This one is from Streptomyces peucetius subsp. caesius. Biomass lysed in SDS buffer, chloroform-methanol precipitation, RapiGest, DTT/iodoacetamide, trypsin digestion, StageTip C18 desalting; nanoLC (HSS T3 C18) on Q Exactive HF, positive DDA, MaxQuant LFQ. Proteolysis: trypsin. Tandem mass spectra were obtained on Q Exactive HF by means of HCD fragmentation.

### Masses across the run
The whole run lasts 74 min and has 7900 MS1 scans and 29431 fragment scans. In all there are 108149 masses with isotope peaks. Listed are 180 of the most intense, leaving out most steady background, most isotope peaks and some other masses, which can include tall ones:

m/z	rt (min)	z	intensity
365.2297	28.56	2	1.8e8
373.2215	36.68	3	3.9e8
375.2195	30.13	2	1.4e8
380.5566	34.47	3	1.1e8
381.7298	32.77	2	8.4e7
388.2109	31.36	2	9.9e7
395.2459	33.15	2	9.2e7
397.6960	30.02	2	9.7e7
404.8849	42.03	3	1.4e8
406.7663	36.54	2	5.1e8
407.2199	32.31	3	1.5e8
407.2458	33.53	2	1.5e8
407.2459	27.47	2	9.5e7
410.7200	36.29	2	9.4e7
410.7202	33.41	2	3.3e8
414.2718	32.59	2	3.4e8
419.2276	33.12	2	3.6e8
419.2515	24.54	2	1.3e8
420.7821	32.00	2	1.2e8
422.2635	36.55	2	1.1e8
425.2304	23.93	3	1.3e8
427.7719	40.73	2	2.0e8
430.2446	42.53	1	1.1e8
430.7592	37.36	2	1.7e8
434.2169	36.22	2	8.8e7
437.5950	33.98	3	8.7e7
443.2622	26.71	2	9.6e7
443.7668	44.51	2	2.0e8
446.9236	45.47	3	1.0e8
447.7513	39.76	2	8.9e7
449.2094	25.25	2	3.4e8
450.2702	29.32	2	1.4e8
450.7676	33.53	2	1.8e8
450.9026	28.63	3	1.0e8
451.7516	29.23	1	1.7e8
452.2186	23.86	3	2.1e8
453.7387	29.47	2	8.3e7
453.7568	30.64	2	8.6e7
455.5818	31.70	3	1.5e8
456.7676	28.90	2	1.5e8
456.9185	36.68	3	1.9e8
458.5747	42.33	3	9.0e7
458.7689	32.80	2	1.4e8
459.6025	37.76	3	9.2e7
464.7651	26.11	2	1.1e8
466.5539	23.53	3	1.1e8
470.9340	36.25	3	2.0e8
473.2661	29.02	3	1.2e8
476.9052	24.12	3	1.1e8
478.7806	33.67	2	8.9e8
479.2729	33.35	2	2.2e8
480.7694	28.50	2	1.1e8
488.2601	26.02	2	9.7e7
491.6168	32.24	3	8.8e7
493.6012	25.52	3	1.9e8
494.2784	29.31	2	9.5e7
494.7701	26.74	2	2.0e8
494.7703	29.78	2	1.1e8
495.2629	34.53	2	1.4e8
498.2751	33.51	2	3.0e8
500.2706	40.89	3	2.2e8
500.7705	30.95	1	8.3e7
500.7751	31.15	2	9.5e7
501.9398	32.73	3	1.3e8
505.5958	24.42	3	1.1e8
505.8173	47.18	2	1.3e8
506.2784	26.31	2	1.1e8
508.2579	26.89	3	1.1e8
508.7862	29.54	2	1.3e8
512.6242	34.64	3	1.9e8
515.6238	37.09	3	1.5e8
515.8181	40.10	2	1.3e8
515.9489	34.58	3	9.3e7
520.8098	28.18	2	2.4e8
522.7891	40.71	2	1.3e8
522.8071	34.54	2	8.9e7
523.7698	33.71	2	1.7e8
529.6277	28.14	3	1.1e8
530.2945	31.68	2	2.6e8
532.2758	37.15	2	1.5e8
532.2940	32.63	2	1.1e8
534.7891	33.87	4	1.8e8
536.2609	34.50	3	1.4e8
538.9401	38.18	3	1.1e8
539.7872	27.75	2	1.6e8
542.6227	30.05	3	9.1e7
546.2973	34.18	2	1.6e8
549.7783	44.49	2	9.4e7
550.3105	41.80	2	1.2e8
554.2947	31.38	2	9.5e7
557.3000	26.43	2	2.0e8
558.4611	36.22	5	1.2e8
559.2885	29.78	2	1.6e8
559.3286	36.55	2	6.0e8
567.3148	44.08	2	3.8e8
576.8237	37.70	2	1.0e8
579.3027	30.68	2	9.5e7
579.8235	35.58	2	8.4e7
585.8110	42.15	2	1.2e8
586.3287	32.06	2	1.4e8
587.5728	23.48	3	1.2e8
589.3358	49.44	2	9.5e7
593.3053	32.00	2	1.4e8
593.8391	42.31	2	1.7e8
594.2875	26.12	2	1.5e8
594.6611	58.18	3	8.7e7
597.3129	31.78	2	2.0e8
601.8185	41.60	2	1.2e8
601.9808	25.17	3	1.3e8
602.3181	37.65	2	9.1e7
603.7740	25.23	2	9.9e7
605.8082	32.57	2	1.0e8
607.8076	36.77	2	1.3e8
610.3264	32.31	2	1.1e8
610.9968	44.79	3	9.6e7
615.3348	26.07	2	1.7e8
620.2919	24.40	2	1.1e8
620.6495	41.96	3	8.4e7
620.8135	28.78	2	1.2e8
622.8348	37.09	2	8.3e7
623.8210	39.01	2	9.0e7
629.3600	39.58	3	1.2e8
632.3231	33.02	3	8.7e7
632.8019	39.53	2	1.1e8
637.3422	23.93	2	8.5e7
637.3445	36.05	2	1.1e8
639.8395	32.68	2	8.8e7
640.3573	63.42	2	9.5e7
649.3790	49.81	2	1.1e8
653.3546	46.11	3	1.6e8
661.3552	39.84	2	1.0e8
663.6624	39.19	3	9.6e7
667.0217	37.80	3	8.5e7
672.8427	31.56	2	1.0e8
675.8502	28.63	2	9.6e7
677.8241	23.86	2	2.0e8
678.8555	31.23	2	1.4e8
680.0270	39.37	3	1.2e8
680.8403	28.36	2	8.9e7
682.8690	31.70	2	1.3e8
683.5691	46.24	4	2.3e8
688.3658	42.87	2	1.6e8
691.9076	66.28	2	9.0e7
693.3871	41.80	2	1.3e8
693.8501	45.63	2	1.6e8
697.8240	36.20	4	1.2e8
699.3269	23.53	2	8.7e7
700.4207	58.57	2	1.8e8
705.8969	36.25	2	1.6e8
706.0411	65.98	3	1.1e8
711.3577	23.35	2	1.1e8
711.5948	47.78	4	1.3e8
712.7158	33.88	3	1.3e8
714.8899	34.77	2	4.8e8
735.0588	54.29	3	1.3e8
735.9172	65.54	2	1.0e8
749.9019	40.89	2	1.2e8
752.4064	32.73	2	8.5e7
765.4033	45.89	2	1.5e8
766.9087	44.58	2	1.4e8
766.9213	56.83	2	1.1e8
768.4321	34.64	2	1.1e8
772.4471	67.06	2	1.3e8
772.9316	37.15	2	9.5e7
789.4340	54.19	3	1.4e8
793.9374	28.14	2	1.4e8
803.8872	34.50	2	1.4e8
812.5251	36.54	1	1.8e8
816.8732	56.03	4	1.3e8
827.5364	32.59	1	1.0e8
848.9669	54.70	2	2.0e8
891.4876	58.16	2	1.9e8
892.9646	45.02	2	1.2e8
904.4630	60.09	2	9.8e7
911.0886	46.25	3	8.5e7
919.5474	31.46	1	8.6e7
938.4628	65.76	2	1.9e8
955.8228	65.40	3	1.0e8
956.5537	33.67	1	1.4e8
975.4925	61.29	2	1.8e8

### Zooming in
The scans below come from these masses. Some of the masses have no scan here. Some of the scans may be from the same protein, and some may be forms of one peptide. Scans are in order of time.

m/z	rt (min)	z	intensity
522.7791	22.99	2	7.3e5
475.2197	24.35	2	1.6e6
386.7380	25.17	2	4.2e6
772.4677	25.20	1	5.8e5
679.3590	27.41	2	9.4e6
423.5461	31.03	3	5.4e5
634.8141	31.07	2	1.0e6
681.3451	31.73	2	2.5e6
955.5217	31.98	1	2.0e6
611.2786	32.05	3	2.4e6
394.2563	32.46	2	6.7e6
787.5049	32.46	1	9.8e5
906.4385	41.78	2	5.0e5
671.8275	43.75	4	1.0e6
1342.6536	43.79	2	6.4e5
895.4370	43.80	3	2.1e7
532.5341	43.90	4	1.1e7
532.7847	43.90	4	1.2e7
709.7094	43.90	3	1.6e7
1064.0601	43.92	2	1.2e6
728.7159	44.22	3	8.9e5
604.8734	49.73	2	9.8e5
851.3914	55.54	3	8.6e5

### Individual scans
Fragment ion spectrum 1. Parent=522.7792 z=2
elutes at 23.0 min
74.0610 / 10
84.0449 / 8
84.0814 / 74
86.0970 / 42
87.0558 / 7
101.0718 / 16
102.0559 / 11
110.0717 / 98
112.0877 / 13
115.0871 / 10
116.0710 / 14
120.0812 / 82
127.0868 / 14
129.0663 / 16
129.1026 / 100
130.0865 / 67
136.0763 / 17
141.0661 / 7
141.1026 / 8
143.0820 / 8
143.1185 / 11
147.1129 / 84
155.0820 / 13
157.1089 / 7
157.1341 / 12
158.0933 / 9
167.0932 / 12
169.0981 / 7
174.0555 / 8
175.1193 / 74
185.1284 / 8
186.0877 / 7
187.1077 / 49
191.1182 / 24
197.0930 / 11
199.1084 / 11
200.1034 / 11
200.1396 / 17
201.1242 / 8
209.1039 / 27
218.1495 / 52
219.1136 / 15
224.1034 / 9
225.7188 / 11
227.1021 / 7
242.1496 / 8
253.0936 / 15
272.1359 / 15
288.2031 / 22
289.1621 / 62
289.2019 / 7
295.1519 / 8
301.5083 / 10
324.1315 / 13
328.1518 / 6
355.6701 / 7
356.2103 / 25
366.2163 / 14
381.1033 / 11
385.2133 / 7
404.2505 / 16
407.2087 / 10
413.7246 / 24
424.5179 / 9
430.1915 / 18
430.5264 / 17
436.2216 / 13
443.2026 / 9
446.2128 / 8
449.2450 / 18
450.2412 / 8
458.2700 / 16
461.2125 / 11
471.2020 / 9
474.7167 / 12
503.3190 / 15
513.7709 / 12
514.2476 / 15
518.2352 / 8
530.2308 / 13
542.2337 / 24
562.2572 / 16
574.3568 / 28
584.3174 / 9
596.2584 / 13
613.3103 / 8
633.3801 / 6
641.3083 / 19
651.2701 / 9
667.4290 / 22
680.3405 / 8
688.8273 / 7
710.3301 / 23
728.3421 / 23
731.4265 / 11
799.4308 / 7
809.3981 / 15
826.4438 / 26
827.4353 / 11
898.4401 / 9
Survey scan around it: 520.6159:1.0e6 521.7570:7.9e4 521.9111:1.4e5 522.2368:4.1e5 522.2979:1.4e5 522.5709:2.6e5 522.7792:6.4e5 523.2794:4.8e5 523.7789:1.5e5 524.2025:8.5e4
Suggested sequence: FADHAVSVAK [firm]
From: Phosphate-specific transport system accessory protein PhoU (phoU, A0ABY6IB56)
Explained peaks: imm(K-NH3) at 84.0814 | imm(H) at 110.0717 | imm(F) at 120.0812 | y1-H2O at 129.1026 | y1-NH3 at 130.0865 | y1 at 147.1129 | a2 at 191.1182 | y2-H2O at 200.1396 | y2-NH3 at 201.1242 | y2 at 218.1495 | b2 at 219.1136 | int(ADH) at 324.1315 | b7-H2O 2+ at 355.6701 | y7 2+ at 356.2103 | y4 at 404.2505 | y8 2+ at 413.7246 | a4 at 443.2026 | y9 2+ at 449.2450 | b4 at 471.2020 | y5 at 503.3190 | precursor-H2O 2+ at 513.7709 | b5 at 542.2337 | y6 at 574.3568 | a6 at 613.3103 | b6 at 641.3083 | b7-H2O at 710.3301 | b7 at 728.3421 | b8-H2O at 809.3981 | y8 at 826.4438 | b9 at 898.4401

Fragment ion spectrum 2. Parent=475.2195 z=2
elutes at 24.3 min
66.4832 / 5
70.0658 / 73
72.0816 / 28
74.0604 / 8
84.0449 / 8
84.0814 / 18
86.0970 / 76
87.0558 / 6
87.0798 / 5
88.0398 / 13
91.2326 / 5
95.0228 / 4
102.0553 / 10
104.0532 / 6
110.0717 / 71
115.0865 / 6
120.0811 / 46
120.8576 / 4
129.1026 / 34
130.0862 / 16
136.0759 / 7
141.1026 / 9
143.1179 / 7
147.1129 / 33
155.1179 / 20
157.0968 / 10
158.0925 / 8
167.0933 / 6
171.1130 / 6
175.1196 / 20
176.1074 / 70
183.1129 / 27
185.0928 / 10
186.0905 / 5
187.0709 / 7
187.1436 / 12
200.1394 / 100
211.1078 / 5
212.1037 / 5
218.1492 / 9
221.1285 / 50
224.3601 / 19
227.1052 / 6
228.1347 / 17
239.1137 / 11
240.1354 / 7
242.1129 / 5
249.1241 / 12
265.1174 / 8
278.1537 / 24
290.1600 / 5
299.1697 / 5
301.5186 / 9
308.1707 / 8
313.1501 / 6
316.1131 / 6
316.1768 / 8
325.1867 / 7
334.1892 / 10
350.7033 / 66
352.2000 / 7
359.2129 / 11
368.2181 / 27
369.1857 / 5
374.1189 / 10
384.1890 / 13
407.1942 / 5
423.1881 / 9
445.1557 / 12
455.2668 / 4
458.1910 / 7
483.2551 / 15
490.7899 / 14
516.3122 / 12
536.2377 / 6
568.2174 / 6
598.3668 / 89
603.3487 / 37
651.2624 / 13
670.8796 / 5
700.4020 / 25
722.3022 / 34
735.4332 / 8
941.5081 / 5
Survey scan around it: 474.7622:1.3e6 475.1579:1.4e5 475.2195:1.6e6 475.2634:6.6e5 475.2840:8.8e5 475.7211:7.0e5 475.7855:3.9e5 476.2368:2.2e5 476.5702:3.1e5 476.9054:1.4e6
Suggested sequence: NLADEEMK [firm]
Explained peaks: imm(E-H2O) at 84.0449 | imm(K-NH3) at 84.0814 | imm(L/I) at 86.0970 | a1 at 87.0558 | imm(D) at 88.0398 | imm(E) at 102.0553 | imm(M) at 104.0532 | y1-H2O at 129.1026 | y1-NH3 at 130.0862 | y1 at 147.1129 | a2 at 200.1394 | b2-NH3 at 211.1078 | b2 at 228.1347 | y2 at 278.1537 | b3 at 299.1697 | int(ADE) at 316.1131 | int(DEE) at 374.1189 | y3 at 407.1942 | int(ADEE) at 445.1557 | y4 at 536.2377 | y5 at 651.2624 | y6 at 722.3022

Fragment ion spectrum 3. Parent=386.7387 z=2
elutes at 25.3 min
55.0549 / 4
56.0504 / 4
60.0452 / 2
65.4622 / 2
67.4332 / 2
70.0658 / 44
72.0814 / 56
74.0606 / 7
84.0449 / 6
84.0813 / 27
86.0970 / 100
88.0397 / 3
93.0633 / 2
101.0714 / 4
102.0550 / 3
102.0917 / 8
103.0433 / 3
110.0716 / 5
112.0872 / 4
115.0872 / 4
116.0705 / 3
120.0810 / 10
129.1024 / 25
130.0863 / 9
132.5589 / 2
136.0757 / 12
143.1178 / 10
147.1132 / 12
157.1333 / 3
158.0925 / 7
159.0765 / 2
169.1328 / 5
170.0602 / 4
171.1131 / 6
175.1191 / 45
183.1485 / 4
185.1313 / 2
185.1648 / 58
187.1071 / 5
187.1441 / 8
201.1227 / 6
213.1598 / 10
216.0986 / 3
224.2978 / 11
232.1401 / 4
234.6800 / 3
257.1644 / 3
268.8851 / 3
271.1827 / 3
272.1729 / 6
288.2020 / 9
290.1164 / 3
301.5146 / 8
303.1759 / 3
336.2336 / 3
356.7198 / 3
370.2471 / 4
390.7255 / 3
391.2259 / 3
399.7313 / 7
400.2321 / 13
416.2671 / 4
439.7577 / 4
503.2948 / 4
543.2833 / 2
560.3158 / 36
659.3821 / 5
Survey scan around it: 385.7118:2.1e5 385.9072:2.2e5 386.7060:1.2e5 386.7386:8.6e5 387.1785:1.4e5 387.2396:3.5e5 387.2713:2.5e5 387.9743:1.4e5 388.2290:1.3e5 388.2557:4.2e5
Suggested sequence: LVGSAIGR [good]
From: Phosphate-specific transport system accessory protein PhoU (phoU, A0ABY6IB56)
Explained peaks: imm(S) at 60.0452 | imm(V) at 72.0814 | imm(L/I) at 86.0970 | imm(R-NH3) at 112.0872 | int(IG-CO) at 143.1178 | y1-NH3 at 158.0925 | int(SA) at 159.0765 | int(IG) at 171.1131 | y1 at 175.1191 | a2 at 185.1648 | b2 at 213.1598 | int(GSA) at 216.0986 | y2 at 232.1401 | y4 at 416.2671 | y5 at 503.2948 | y6-NH3 at 543.2833 | y6 at 560.3158 | y7 at 659.3821

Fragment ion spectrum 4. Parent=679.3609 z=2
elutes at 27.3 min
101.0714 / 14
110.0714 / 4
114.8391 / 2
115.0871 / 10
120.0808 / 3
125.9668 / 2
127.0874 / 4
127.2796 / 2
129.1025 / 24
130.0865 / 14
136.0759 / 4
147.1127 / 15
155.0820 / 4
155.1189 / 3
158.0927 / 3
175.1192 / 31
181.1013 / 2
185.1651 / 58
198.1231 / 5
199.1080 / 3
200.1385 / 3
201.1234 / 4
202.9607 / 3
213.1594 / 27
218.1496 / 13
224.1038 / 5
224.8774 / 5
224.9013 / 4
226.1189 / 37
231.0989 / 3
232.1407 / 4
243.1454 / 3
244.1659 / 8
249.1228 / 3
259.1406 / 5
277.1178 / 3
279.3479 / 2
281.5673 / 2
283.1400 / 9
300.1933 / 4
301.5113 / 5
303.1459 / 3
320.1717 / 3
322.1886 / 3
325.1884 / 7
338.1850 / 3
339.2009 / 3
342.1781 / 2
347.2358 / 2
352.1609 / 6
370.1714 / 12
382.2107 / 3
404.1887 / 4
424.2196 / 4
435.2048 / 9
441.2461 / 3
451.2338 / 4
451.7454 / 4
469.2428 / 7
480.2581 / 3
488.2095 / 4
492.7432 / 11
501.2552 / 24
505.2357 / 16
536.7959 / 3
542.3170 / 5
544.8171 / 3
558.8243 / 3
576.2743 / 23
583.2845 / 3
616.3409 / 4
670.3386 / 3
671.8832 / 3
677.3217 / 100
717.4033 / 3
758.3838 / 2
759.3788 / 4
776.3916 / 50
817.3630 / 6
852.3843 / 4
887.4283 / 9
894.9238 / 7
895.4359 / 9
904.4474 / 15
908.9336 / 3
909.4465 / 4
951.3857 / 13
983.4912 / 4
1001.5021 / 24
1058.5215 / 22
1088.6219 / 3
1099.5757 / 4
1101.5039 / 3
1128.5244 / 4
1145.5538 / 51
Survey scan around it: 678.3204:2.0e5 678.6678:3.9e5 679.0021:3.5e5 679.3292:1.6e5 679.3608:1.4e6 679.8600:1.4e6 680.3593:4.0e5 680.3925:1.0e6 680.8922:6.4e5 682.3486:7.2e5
Suggested sequence: VLSGPQVTATNDR [firm]
Explained peaks: imm(Q) at 101.0714 | int(GP-CO) at 127.0874 | int(GP) at 155.0820 | y1-NH3 at 158.0927 | y1 at 175.1192 | a2 at 185.1651 | int(PQ-CO) at 198.1231 | int(LS) at 201.1234 | b2 at 213.1594 | int(PQ) at 226.1189 | int(GPQ) at 283.1400 | b3 at 300.1933 | int(PQV) at 325.1884 | b4-H2O at 339.2009 | int(SGPQ) at 370.1714 | int(GPQV) at 382.2107 | y3 at 404.1887 | y4-NH3 at 488.2095 | y9-NH3 2+ at 492.7432 | y9 2+ at 501.2552 | y4 at 505.2357 | y5 at 576.2743 | y6 at 677.3217 | y7-H2O at 758.3838 | y7 at 776.3916 | y8-NH3 at 887.4283 | y8 at 904.4474 | y9-H2O at 983.4912 | y9 at 1001.5021 | y10 at 1058.5215 | y11-NH3 at 1128.5244 | y11 at 1145.5538

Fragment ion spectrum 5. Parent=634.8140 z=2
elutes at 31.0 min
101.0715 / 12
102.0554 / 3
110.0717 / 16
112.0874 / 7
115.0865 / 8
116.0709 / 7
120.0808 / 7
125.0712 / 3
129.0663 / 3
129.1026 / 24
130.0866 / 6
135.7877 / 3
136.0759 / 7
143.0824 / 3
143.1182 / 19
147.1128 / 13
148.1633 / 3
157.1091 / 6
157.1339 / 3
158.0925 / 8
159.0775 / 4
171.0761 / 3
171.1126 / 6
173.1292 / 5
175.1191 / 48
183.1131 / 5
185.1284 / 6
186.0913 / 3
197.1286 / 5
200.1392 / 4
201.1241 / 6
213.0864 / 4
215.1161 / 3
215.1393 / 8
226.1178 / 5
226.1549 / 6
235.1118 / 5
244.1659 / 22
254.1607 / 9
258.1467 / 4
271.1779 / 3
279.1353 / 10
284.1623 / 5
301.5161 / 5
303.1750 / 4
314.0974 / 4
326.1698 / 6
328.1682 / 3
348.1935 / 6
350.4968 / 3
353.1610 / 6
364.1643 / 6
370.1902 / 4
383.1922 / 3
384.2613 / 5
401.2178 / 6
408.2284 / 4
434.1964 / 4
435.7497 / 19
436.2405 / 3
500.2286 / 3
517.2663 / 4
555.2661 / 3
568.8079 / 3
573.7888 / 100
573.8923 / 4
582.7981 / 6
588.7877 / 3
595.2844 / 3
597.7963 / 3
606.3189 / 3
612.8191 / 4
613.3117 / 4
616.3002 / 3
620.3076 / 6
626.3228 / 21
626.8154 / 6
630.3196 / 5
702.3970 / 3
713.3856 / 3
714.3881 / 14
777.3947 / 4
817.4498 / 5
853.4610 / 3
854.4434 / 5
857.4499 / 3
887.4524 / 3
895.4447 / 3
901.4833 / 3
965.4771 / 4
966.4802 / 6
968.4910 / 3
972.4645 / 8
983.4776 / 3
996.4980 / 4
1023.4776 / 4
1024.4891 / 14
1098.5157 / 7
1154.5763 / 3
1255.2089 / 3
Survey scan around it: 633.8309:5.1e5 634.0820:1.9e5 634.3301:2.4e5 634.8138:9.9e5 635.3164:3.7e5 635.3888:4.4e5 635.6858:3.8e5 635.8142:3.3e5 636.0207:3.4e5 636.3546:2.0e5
Suggested sequence: AVDEN[Deamidated]IPQPER [firm]
Explained peaks: imm(Q) at 101.0715 | imm(E) at 102.0554 | imm(R-NH3) at 112.0874 | a2 at 143.1182 | y1-H2O at 157.1091 | y1-NH3 at 158.0925 | b2 at 171.1126 | y1 at 175.1191 | a3 at 258.1467 | y3 at 401.2178 | y5 at 626.3228 | y7 at 854.4434 | y8-H2O at 965.4771 | y8 at 983.4776 | y9 at 1098.5157

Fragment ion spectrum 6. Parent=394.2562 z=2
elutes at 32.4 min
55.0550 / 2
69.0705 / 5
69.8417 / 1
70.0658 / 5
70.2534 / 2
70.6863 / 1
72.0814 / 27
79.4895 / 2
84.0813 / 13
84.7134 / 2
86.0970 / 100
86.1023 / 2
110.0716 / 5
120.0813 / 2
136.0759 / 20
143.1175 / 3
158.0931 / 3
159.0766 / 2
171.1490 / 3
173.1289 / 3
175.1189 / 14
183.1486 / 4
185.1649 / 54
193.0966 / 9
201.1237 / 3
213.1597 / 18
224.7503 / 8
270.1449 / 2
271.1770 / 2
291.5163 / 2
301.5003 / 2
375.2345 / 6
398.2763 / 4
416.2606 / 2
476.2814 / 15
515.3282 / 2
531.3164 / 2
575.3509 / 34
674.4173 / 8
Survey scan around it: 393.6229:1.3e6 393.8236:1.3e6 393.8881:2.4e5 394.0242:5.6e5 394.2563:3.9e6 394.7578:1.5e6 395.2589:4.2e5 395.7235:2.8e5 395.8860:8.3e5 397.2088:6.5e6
Suggested sequence: IVVTSLR [firm]
From: Phosphate-specific transport system accessory protein PhoU (phoU, A0ABY6IB56)
Explained peaks: imm(V) at 72.0814 | imm(L/I) at 86.0970 | y1-NH3 at 158.0931 | int(VT-CO) at 173.1289 | y1 at 175.1189 | a2 at 185.1649 | int(VT) at 201.1237 | b2 at 213.1597 | y2-NH3 at 271.1770 | y3 at 375.2345 | y4 at 476.2814 | y5 at 575.3509 | y6 at 674.4173

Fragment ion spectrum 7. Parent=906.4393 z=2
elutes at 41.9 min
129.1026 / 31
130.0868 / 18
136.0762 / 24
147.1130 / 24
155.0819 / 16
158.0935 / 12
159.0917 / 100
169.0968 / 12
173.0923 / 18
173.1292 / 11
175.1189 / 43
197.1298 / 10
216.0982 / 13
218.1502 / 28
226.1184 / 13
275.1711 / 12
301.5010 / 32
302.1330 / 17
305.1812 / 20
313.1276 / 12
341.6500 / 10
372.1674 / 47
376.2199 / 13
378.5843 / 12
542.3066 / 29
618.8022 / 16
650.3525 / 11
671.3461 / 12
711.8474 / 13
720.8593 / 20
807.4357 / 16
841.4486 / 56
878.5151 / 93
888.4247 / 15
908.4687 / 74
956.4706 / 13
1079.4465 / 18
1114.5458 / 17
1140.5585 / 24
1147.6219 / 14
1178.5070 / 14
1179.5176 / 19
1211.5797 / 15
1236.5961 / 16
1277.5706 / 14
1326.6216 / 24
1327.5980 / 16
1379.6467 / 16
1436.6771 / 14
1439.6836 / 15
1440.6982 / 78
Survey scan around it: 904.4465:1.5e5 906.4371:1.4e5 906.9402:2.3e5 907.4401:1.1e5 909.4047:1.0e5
Suggested sequence: NAWPGTASADGIEPVGGGR [good]
Explained peaks: a2 at 158.0935 | imm(W) at 159.0917 | y1 at 175.1189 | b3 at 372.1674 | y6 at 542.3066 | y7 at 671.3461 | y16-H2O 2+ at 711.8474 | y16 2+ at 720.8593 | y9 at 841.4486 | y10 at 956.4706 | y12 at 1114.5458 | y15-NH3 at 1326.6216 | y16 at 1440.6982

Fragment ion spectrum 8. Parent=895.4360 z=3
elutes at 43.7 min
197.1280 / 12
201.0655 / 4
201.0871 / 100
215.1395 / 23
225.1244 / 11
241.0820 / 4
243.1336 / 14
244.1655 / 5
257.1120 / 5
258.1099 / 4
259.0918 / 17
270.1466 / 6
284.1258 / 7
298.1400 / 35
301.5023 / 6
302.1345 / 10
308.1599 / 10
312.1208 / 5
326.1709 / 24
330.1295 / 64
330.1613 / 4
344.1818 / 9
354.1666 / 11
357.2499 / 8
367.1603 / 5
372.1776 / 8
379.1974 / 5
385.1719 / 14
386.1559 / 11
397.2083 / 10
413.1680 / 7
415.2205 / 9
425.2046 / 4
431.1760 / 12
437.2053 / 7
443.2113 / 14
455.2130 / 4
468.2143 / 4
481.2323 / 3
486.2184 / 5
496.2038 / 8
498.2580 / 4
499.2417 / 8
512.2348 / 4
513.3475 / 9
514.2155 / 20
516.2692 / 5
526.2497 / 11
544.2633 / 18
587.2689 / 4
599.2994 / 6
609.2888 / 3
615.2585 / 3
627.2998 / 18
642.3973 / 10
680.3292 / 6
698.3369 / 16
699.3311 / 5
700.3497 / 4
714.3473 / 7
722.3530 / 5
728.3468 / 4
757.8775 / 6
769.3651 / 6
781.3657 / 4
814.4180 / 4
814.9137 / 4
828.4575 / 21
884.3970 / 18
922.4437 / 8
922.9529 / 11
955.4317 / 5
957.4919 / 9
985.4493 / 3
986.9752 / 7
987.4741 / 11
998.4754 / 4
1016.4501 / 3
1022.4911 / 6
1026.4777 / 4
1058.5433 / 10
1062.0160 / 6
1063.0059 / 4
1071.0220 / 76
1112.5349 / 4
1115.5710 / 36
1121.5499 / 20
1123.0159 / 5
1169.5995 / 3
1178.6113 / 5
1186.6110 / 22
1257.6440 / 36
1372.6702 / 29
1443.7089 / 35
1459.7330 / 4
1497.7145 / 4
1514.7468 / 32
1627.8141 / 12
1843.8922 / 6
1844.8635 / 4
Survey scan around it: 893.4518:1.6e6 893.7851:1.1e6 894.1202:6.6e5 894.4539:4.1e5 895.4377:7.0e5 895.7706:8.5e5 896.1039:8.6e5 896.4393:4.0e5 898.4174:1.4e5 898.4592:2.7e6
Suggested sequence: AEELTPAESELAADAAGTEGEERPIK [firm]
Explained peaks: int(LT-H2O) at 197.1280 | b2 at 201.0871 | int(LT) at 215.1395 | int(EL-H2O) at 225.1244 | int(EE-H2O) at 241.0820 | int(EL) at 243.1336 | int(AAD) at 258.1099 | int(EE) at 259.0918 | int(TPA) at 270.1466 | int(PAE) at 298.1400 | a3 at 302.1345 | b3-H2O at 312.1208 | int(ELT-H2O) at 326.1709 | b3 at 330.1295 | int(ELT) at 344.1818 | int(EEL-H2O) at 354.1666 | y3 at 357.2499 | int(EEL) at 372.1776 | int(PAES) at 385.1719 | a4 at 415.2205 | b4-H2O at 425.2046 | b4 at 443.2113 | y4 at 513.3475 | int(PAESE) at 514.2155 | a5 at 516.2692 | b5-H2O at 526.2497 | b5 at 544.2633 | int(PAESEL) at 627.2998 | y5 at 642.3973 | y14 2+ at 722.3530 | y15 2+ at 757.8775 | y16 2+ at 814.4180 | y16 2+ M+1 at 814.9137 | y7 at 828.4575 | y18 2+ at 922.4437 | y18 2+ M+1 at 922.9529 | y8 at 957.4919 | y19 2+ at 986.9752 | y19 2+ M+1 at 987.4741 | y20 2+ at 1022.4911 | y9 at 1058.5433 | y21-H2O 2+ at 1062.0160 | y21 2+ at 1071.0220 | y22-H2O 2+ at 1112.5349 | y10 at 1115.5710 | y22 2+ at 1121.5499 | y11-NH3 at 1169.5995 | y11 at 1186.6110 | y12 at 1257.6440 | y13 at 1372.6702 | y14 at 1443.7089 | y15-NH3 at 1497.7145 | y15 at 1514.7468 | y16 at 1627.8141 | y18 at 1843.8922

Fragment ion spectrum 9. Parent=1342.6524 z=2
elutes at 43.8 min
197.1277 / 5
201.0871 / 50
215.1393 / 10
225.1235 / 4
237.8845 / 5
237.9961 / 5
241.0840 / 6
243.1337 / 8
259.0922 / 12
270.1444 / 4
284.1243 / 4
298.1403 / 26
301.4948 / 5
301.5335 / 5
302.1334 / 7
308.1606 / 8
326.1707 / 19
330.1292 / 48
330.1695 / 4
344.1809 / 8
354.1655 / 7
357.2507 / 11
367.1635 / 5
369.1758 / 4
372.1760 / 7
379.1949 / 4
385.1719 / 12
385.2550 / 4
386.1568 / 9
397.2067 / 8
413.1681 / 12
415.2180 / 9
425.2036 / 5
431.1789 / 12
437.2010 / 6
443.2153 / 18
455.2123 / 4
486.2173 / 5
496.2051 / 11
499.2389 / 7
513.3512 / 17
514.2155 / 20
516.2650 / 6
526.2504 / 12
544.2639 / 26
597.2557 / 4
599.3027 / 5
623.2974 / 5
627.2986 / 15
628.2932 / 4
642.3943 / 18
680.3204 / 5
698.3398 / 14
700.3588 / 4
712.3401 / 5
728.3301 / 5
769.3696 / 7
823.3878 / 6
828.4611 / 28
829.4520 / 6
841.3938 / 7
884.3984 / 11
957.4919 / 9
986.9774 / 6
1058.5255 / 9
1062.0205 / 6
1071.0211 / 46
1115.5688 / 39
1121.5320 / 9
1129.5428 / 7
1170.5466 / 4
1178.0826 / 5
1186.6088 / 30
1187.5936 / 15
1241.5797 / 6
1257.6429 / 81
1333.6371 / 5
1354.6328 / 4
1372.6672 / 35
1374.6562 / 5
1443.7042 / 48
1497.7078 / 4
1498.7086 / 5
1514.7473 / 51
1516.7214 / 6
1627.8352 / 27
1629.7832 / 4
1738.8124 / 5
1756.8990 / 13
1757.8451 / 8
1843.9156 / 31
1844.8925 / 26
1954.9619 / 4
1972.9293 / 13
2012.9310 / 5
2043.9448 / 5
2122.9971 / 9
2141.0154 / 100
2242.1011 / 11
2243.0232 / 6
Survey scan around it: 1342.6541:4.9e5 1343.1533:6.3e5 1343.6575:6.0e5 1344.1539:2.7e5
Same neutral mass as scan 8, in a different charge state and at about the same time. Recurring here: scan 8's y13, y14, y15, y16, y18, y19 2+, y21 2+ and y22 2+.
Suggested sequence: AEELTPAESELAADAAGTEGEERPIK [firm]
Explained peaks: int(LT-H2O) at 197.1277 | b2 at 201.0871 | int(LT) at 215.1393 | int(EL-H2O) at 225.1235 | int(EE-H2O) at 241.0840 | int(EL) at 243.1337 | int(EE) at 259.0922 | int(TPA) at 270.1444 | int(PAE) at 298.1403 | a3 at 302.1334 | int(ELT-H2O) at 326.1707 | b3 at 330.1292 | int(ELT) at 344.1809 | int(EEL-H2O) at 354.1655 | y3 at 357.2507 | int(EEL) at 372.1760 | int(PAES) at 385.1719 | a4 at 415.2180 | b4-H2O at 425.2036 | b4 at 443.2153 | y4 at 513.3512 | int(PAESE) at 514.2155 | a5 at 516.2650 | b5-H2O at 526.2504 | b5 at 544.2639 | b6-H2O at 623.2974 | int(PAESEL) at 627.2986 | y5 at 642.3943 | b7 at 712.3401 | b8-H2O at 823.3878 | y7 at 828.4611 | b8 at 841.3938 | y8 at 957.4919 | y19 2+ at 986.9774 | y21-H2O 2+ at 1062.0205 | y21 2+ at 1071.0211 | y10 at 1115.5688 | y22 2+ at 1121.5320 | b11 at 1170.5466 | y23 2+ at 1178.0826 | y11 at 1186.6088 | b12 at 1241.5797 | y12 at 1257.6429 | precursor-H2O 2+ at 1333.6371 | y13-H2O at 1354.6328 | y13 at 1372.6672 | y14 at 1443.7042 | y15-NH3 at 1497.7078 | b15 at 1498.7086 | y15 at 1514.7473 | y16 at 1627.8352 | y17 at 1756.8990 | y18 at 1843.9156 | y19-H2O at 1954.9619 | y19 at 1972.9293 | y20 at 2043.9448 | y21-H2O at 2122.9971 | y21 at 2141.0154 | y22 at 2242.1011

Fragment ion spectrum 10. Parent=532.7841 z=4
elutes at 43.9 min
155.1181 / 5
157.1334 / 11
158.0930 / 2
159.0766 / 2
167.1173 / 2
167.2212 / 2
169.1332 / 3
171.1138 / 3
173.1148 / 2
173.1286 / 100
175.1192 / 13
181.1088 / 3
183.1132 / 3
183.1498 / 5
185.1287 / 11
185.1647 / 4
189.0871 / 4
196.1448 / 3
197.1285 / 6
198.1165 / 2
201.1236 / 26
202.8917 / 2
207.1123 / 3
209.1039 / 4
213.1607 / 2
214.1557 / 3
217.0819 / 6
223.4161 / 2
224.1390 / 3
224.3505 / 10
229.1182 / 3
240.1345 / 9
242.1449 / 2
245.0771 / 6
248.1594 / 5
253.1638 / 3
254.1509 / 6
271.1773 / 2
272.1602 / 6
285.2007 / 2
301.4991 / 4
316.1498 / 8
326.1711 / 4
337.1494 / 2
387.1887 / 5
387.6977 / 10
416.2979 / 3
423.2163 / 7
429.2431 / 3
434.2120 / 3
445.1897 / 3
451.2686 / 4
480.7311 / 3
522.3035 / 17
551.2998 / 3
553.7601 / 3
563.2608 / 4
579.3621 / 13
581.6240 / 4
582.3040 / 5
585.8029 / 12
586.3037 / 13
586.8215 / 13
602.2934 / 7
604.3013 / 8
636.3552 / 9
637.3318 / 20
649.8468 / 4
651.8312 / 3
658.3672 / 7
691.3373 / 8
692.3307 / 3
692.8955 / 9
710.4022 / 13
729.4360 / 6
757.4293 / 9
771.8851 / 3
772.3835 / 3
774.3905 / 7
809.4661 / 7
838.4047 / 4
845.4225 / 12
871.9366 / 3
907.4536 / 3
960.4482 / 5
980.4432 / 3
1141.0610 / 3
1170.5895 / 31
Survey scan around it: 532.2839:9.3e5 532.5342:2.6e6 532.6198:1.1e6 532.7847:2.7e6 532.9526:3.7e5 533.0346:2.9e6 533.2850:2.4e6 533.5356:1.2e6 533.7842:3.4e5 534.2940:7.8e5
Suggested sequence: TVIASLDEKPLDAHDAYLR selected as M+1 [firm]
Explained peaks: int(IA-CO) at 157.1334 | y1-NH3 at 158.0930 | int(AS) at 159.0766 | a2 at 173.1286 | y1 at 175.1192 | int(AH-CO) at 181.1088 | b2-H2O at 183.1132 | int(IA) at 185.1287 | int(VI-CO) at 185.1647 | b2 at 201.1236 | int(AH) at 209.1039 | int(VI) at 213.1607 | int(DE-CO) at 217.0819 | int(LD) at 229.1182 | int(DE) at 245.0771 | int(IAS-H2O) at 254.1509 | y2-NH3 at 271.1773 | int(IAS) at 272.1602 | int(SLD) at 316.1498 | int(PLD) at 326.1711 | int(ASLD) at 387.1887 | y6 2+ at 387.6977 | y7 2+ at 423.2163 | int(SLDE) at 445.1897 | y3 at 451.2686 | y8 2+ at 480.7311 | y4 at 522.3035 | y15 3+ at 581.6240 | y10 2+ at 585.8029 | y10 2+ M+1 at 586.3037 | y5 at 637.3318 | y11 2+ at 649.8468 | y13 2+ at 771.8851 | y13 2+ M+1 at 772.3835 | y6 at 774.3905 | y7 at 845.4225 | y15 2+ at 871.9366 | y16 2+ at 907.4536 | y8 at 960.4482 | y10 at 1170.5895

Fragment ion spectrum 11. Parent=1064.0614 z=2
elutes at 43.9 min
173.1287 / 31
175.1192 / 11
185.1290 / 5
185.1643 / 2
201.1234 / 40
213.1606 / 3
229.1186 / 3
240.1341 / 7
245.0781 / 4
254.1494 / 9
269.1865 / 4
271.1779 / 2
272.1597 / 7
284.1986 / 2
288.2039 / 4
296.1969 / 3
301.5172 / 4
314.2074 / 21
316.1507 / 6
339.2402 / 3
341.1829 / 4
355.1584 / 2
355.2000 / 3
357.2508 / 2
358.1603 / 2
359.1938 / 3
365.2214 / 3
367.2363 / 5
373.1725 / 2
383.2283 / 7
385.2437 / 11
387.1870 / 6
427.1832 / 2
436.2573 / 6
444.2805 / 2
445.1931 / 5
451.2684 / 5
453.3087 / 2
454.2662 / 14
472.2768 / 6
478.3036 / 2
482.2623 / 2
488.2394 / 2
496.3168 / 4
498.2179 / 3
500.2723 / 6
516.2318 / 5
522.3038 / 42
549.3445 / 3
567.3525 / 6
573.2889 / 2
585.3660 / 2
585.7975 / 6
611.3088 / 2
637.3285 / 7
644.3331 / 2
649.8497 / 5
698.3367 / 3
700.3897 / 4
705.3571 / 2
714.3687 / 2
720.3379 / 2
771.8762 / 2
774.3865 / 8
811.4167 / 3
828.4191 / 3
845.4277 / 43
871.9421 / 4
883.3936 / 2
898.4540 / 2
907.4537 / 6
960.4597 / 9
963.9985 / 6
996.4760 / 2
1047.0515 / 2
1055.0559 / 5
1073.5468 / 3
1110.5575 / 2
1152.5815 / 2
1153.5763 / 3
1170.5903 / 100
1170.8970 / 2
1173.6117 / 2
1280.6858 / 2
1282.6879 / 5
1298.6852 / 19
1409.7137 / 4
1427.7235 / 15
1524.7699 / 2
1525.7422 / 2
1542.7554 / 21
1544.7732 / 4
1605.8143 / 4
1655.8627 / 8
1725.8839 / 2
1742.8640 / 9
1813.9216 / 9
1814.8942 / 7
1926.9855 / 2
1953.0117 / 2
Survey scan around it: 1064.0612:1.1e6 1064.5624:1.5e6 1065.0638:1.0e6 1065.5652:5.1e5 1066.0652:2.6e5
Suggested sequence: TVIASLDEKPLDAHDAYLR [firm]
Explained peaks: a2 at 173.1287 | y1 at 175.1192 | int(IA) at 185.1290 | int(VI-CO) at 185.1643 | b2 at 201.1234 | int(VI) at 213.1606 | int(LD) at 229.1186 | int(DE) at 245.0781 | int(IAS-H2O) at 254.1494 | y2-NH3 at 271.1779 | int(IAS) at 272.1597 | int(VIA) at 284.1986 | y2 at 288.2039 | b3-H2O at 296.1969 | b3 at 314.2074 | int(SLD) at 316.1507 | int(KPL) at 339.2402 | int(DEK-H2O) at 355.1584 | int(EKP) at 355.2000 | a4 at 357.2508 | int(LDE) at 358.1603 | b4-H2O at 367.2363 | int(DEK) at 373.1725 | b4 at 385.2437 | int(ASLD) at 387.1870 | a5 at 444.2805 | int(SLDE) at 445.1931 | y3 at 451.2684 | b5-H2O at 454.2662 | b5 at 472.2768 | y4 at 522.3038 | b6-H2O at 567.3525 | b6 at 585.3660 | y10 2+ at 585.7975 | y5 at 637.3285 | y11 2+ at 649.8497 | b7 at 700.3897 | y12-H2O 2+ at 705.3571 | y12 2+ at 714.3687 | y13 2+ at 771.8762 | y6 at 774.3865 | b8-H2O at 811.4167 | y14 2+ at 828.4191 | y7 at 845.4277 | y15 2+ at 871.9421 | y16-H2O 2+ at 898.4540 | y16 2+ at 907.4537 | y8 at 960.4597 | y17 2+ at 963.9985 | precursor-H2O 2+ at 1055.0559 | y9 at 1073.5468 | y10-H2O at 1152.5815 | y10-NH3 at 1153.5763 | y10 at 1170.5903 | y11-H2O at 1280.6858 | b12 at 1282.6879 | y11 at 1298.6852 | y12-H2O at 1409.7137 | y12 at 1427.7235 | y13-H2O at 1524.7699 | y13-NH3 at 1525.7422 | y13 at 1542.7554 | b15 at 1605.8143 | y14 at 1655.8627 | y15 at 1742.8640 | y16 at 1813.9216 | y17 at 1926.9855 | b18 at 1953.0117

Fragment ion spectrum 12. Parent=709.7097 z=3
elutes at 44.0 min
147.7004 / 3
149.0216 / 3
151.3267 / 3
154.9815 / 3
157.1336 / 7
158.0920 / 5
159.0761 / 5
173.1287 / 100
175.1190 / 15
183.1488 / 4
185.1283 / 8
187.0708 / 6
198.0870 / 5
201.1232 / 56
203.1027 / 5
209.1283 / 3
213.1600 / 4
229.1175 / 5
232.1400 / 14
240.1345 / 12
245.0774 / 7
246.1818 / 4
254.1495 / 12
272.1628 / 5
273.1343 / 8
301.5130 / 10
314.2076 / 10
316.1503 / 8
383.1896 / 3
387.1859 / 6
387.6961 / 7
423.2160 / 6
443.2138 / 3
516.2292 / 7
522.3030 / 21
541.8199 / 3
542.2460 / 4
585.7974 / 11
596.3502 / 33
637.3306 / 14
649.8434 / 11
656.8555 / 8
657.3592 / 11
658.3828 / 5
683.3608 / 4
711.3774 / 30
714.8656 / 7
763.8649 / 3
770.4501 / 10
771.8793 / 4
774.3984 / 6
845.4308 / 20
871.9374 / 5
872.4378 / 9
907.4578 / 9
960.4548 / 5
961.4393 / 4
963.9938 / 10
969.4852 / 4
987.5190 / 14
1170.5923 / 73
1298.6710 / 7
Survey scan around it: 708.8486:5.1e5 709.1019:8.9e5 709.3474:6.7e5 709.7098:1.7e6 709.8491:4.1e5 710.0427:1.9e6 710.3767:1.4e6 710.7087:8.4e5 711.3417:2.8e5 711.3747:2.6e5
Same neutral mass as scan 11, at another charge and at about the same time. Recurring here: scan 11's y8, y10, y10 2+, y11 2+, y13 2+, y15 2+, y16 2+ and y17 2+.
Suggested sequence: TVIASLDEKPLDAHDAYLR [firm]
Explained peaks: int(IA-CO) at 157.1336 | y1-NH3 at 158.0920 | int(AS) at 159.0761 | a2 at 173.1287 | y1 at 175.1190 | int(IA) at 185.1283 | int(DA) at 187.0708 | b2 at 201.1232 | int(VI) at 213.1600 | int(LD) at 229.1175 | int(DE) at 245.0774 | int(IAS-H2O) at 254.1495 | int(IAS) at 272.1628 | b3 at 314.2076 | int(SLD) at 316.1503 | int(ASLD) at 387.1859 | y6 2+ at 387.6961 | y7 2+ at 423.2160 | y4 at 522.3030 | y10 2+ at 585.7974 | y5 at 637.3306 | y11 2+ at 649.8434 | y13 2+ at 771.8793 | y7 at 845.4308 | y15 2+ at 871.9374 | y15 2+ M+1 at 872.4378 | y16 2+ at 907.4578 | y8 at 960.4548 | y17 2+ at 963.9938 | y10 at 1170.5923

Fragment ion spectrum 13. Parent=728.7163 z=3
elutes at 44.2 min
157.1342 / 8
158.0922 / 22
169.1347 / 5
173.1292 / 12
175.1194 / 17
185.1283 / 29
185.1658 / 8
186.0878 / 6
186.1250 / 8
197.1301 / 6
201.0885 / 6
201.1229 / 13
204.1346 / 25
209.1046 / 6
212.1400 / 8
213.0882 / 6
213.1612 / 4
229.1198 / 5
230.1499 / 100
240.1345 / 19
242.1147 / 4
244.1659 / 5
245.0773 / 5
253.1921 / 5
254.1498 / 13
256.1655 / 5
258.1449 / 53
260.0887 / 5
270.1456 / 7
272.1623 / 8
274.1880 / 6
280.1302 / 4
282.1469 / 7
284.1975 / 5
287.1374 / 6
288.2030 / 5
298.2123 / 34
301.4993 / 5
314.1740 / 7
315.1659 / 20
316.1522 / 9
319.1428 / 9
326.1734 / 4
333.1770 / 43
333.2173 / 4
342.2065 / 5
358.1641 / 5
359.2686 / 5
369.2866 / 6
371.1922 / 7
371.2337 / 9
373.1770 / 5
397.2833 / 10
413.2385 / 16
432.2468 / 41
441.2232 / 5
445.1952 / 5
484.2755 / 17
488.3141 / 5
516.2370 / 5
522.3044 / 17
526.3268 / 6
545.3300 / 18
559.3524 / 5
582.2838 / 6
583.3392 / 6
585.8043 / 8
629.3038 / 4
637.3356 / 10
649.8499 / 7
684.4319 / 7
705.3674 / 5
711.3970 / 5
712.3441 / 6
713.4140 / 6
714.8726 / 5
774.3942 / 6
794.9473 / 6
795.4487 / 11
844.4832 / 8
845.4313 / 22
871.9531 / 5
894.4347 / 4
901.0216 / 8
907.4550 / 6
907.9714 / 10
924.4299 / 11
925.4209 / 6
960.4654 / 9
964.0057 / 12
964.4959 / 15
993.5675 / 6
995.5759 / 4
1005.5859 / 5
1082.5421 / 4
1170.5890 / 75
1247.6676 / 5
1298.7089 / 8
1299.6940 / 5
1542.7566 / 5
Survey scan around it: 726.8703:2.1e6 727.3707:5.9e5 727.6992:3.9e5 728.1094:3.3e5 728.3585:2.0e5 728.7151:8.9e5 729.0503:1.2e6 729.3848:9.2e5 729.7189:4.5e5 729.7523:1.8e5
Against scan 11, the neutral mass is about 57.02 Da heavier. The peaks in common include that scan's y10, y10 2+, y11, y11 2+, y13, y15 2+, y16 2+ and y17 2+. Shifted by that mass: that scan's b2 to 258.1449, b3 to 371.2337.
Suggested sequence: [Carbamidomethyl]-TVIASLDEKPLDAHDAYLR [fair]
Explained peaks: y1-NH3 at 158.0922 | y1 at 175.1194 | a2 at 230.1499 | b2-H2O at 240.1345 | int(IAS-H2O) at 254.1498 | b2 at 258.1449 | int(IAS) at 272.1623 | int(VIA) at 284.1975 | y2 at 288.2030 | int(SLD) at 316.1522 | int(PLD) at 326.1734 | int(LDE) at 358.1641 | b3 at 371.2337 | int(DEK) at 373.1770 | int(SLDE) at 445.1952 | y4 at 522.3044 | y10 2+ at 585.8043 | y5 at 637.3356 | y11 2+ at 649.8499 | y12-H2O 2+ at 705.3674 | y6 at 774.3942 | y7 at 845.4313 | y15 2+ at 871.9531 | y16 2+ at 907.4550 | y8 at 960.4654 | y17 2+ at 964.0057 | y10 at 1170.5890 | y11 at 1298.7089 | y13 at 1542.7566

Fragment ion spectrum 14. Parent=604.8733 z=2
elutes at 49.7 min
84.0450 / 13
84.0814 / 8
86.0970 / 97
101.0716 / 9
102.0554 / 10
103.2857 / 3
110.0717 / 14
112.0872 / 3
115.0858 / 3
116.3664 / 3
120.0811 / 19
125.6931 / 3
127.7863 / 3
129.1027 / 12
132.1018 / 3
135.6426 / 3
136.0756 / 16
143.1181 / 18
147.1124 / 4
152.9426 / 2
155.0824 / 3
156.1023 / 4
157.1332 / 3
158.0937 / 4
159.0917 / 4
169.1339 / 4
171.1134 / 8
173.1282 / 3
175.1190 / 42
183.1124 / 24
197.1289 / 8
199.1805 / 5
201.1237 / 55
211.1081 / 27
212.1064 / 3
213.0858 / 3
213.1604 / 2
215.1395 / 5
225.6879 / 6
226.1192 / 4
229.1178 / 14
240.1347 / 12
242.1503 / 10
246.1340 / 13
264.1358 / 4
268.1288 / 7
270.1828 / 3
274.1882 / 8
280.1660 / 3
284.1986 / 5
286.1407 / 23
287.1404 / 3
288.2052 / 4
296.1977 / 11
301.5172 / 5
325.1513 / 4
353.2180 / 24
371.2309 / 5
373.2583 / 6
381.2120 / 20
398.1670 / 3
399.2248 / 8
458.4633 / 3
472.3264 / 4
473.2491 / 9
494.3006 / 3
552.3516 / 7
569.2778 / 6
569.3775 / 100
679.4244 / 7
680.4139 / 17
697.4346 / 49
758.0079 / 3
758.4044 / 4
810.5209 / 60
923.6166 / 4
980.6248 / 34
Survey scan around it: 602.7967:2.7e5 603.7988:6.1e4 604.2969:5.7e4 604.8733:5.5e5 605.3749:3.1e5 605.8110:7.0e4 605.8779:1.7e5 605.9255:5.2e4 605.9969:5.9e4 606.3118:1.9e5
Suggested sequence: EVGLLQPVVVR [firm]
From: ParB/RepB/Spo0J family partition protein (OGH68_18600, A0ABY6I8H0)
Explained peaks: imm(E-H2O) at 84.0450 | imm(L/I) at 86.0970 | imm(Q) at 101.0716 | a1 at 102.0554 | imm(R-NH3) at 112.0872 | int(GL-CO) at 143.1181 | y1-NH3 at 158.0937 | int(PV-CO) at 169.1339 | int(GL) at 171.1134 | y1 at 175.1190 | int(PV) at 197.1289 | a2 at 201.1237 | b2-H2O at 211.1081 | int(QP) at 226.1192 | b2 at 229.1178 | int(LQ) at 242.1503 | b3-H2O at 268.1288 | int(VGL) at 270.1828 | y2 at 274.1882 | int(GLL) at 284.1986 | b3 at 286.1407 | int(PVV) at 296.1977 | a4 at 371.2309 | y3 at 373.2583 | b4-H2O at 381.2120 | b4 at 399.2248 | y4 at 472.3264 | b5-H2O at 494.3006 | y5-NH3 at 552.3516 | y5 at 569.3775 | y6-NH3 at 680.4139 | y6 at 697.4346 | y7 at 810.5209 | y8 at 923.6166 | y9 at 980.6248

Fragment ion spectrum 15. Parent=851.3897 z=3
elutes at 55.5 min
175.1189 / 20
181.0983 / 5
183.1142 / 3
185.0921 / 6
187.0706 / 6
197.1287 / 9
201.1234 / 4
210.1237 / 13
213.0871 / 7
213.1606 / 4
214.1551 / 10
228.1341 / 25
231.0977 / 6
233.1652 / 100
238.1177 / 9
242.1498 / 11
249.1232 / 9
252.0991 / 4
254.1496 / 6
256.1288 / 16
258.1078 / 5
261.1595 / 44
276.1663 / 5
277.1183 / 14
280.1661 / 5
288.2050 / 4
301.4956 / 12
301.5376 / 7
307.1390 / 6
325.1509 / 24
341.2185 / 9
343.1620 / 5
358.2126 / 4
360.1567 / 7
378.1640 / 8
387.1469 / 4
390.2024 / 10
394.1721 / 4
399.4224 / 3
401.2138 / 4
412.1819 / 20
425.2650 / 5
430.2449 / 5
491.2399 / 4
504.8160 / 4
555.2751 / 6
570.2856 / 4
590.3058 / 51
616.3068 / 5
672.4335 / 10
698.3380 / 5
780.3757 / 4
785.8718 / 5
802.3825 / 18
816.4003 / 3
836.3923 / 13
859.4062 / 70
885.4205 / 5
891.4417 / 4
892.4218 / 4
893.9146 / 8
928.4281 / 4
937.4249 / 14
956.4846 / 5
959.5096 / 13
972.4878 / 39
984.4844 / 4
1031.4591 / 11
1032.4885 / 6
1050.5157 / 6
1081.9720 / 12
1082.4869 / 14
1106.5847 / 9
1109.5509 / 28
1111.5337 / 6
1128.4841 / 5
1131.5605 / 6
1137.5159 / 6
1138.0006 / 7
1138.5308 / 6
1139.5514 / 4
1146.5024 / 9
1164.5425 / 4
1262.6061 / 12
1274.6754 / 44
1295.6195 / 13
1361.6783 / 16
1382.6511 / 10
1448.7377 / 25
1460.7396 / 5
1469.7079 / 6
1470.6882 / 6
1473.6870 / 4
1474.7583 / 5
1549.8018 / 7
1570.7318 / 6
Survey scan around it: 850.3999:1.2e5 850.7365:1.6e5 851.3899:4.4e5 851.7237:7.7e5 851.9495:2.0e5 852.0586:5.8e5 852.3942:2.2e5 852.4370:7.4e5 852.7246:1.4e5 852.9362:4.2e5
Suggested sequence: LFETGMSDTTSSWHLGPDGAWTR [firm]
Explained peaks: y1 at 175.1189 | int(PD-CO) at 185.0921 | int(PD) at 213.0871 | int(ET) at 231.0977 | a2 at 233.1652 | int(FE-CO) at 249.1232 | b2 at 261.1595 | y2 at 276.1663 | int(FE) at 277.1183 | int(FET-H2O) at 360.1567 | int(FET) at 378.1640 | b3 at 390.2024 | y10 2+ at 555.2751 | y5 at 590.3058 | y14 2+ at 785.8718 | y7 at 802.3825 | y15 2+ at 836.3923 | y8 at 859.4062 | y16 2+ at 893.9146 | y17-H2O 2+ at 928.4281 | y17 2+ at 937.4249 | y9 at 972.4878 | y19 2+ at 1031.4591 | y20 2+ at 1081.9720 | y10 at 1109.5509 | y21-NH3 2+ at 1138.0006 | y21 2+ at 1146.5024 | y11 at 1295.6195 | y12 at 1382.6511 | y13 at 1469.7079 | y14 at 1570.7318

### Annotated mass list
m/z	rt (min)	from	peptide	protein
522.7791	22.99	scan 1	FADHAVSVAK	phoU
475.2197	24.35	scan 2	NLADEEMK	-
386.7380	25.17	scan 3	LVGSAIGR	phoU
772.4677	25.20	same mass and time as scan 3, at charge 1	LVGSAIGR	phoU
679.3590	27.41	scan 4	VLSGPQVTATNDR	-
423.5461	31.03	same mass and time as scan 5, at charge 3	AVDEN[Deamidated]IPQPER	-
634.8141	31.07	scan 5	AVDEN[Deamidated]IPQPER	-
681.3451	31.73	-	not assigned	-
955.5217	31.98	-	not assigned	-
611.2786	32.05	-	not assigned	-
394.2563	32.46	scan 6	IVVTSLR	phoU
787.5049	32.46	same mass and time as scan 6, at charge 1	IVVTSLR	phoU
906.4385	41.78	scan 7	NAWPGTASADGIEPVGGGR	-
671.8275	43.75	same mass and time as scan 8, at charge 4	AEELTPAESELAADAAGTEGEERPIK	-
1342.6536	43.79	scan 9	AEELTPAESELAADAAGTEGEERPIK	-
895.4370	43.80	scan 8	AEELTPAESELAADAAGTEGEERPIK	-
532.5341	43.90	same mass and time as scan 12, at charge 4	TVIASLDEKPLDAHDAYLR	-
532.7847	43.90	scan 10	TVIASLDEKPLDAHDAYLR selected as M+1	-
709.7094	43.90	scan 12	TVIASLDEKPLDAHDAYLR	-
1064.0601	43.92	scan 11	TVIASLDEKPLDAHDAYLR	-
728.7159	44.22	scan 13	[Carbamidomethyl]-TVIASLDEKPLDAHDAYLR (uncertain)	-
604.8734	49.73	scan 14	EVGLLQPVVVR	ParB/RepB/Spo0J family partition protein (A0ABY6I8H0)
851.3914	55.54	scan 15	LFETGMSDTTSSWHLGPDGAWTR	-

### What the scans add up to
- Scans 1, 3 and 6: 3 peptides of Phosphate-specific transport system accessory protein PhoU (phoU, A0ABY6IB56). These scans cover residues 22-29, 79-85 and 193-202 of its 225 residues.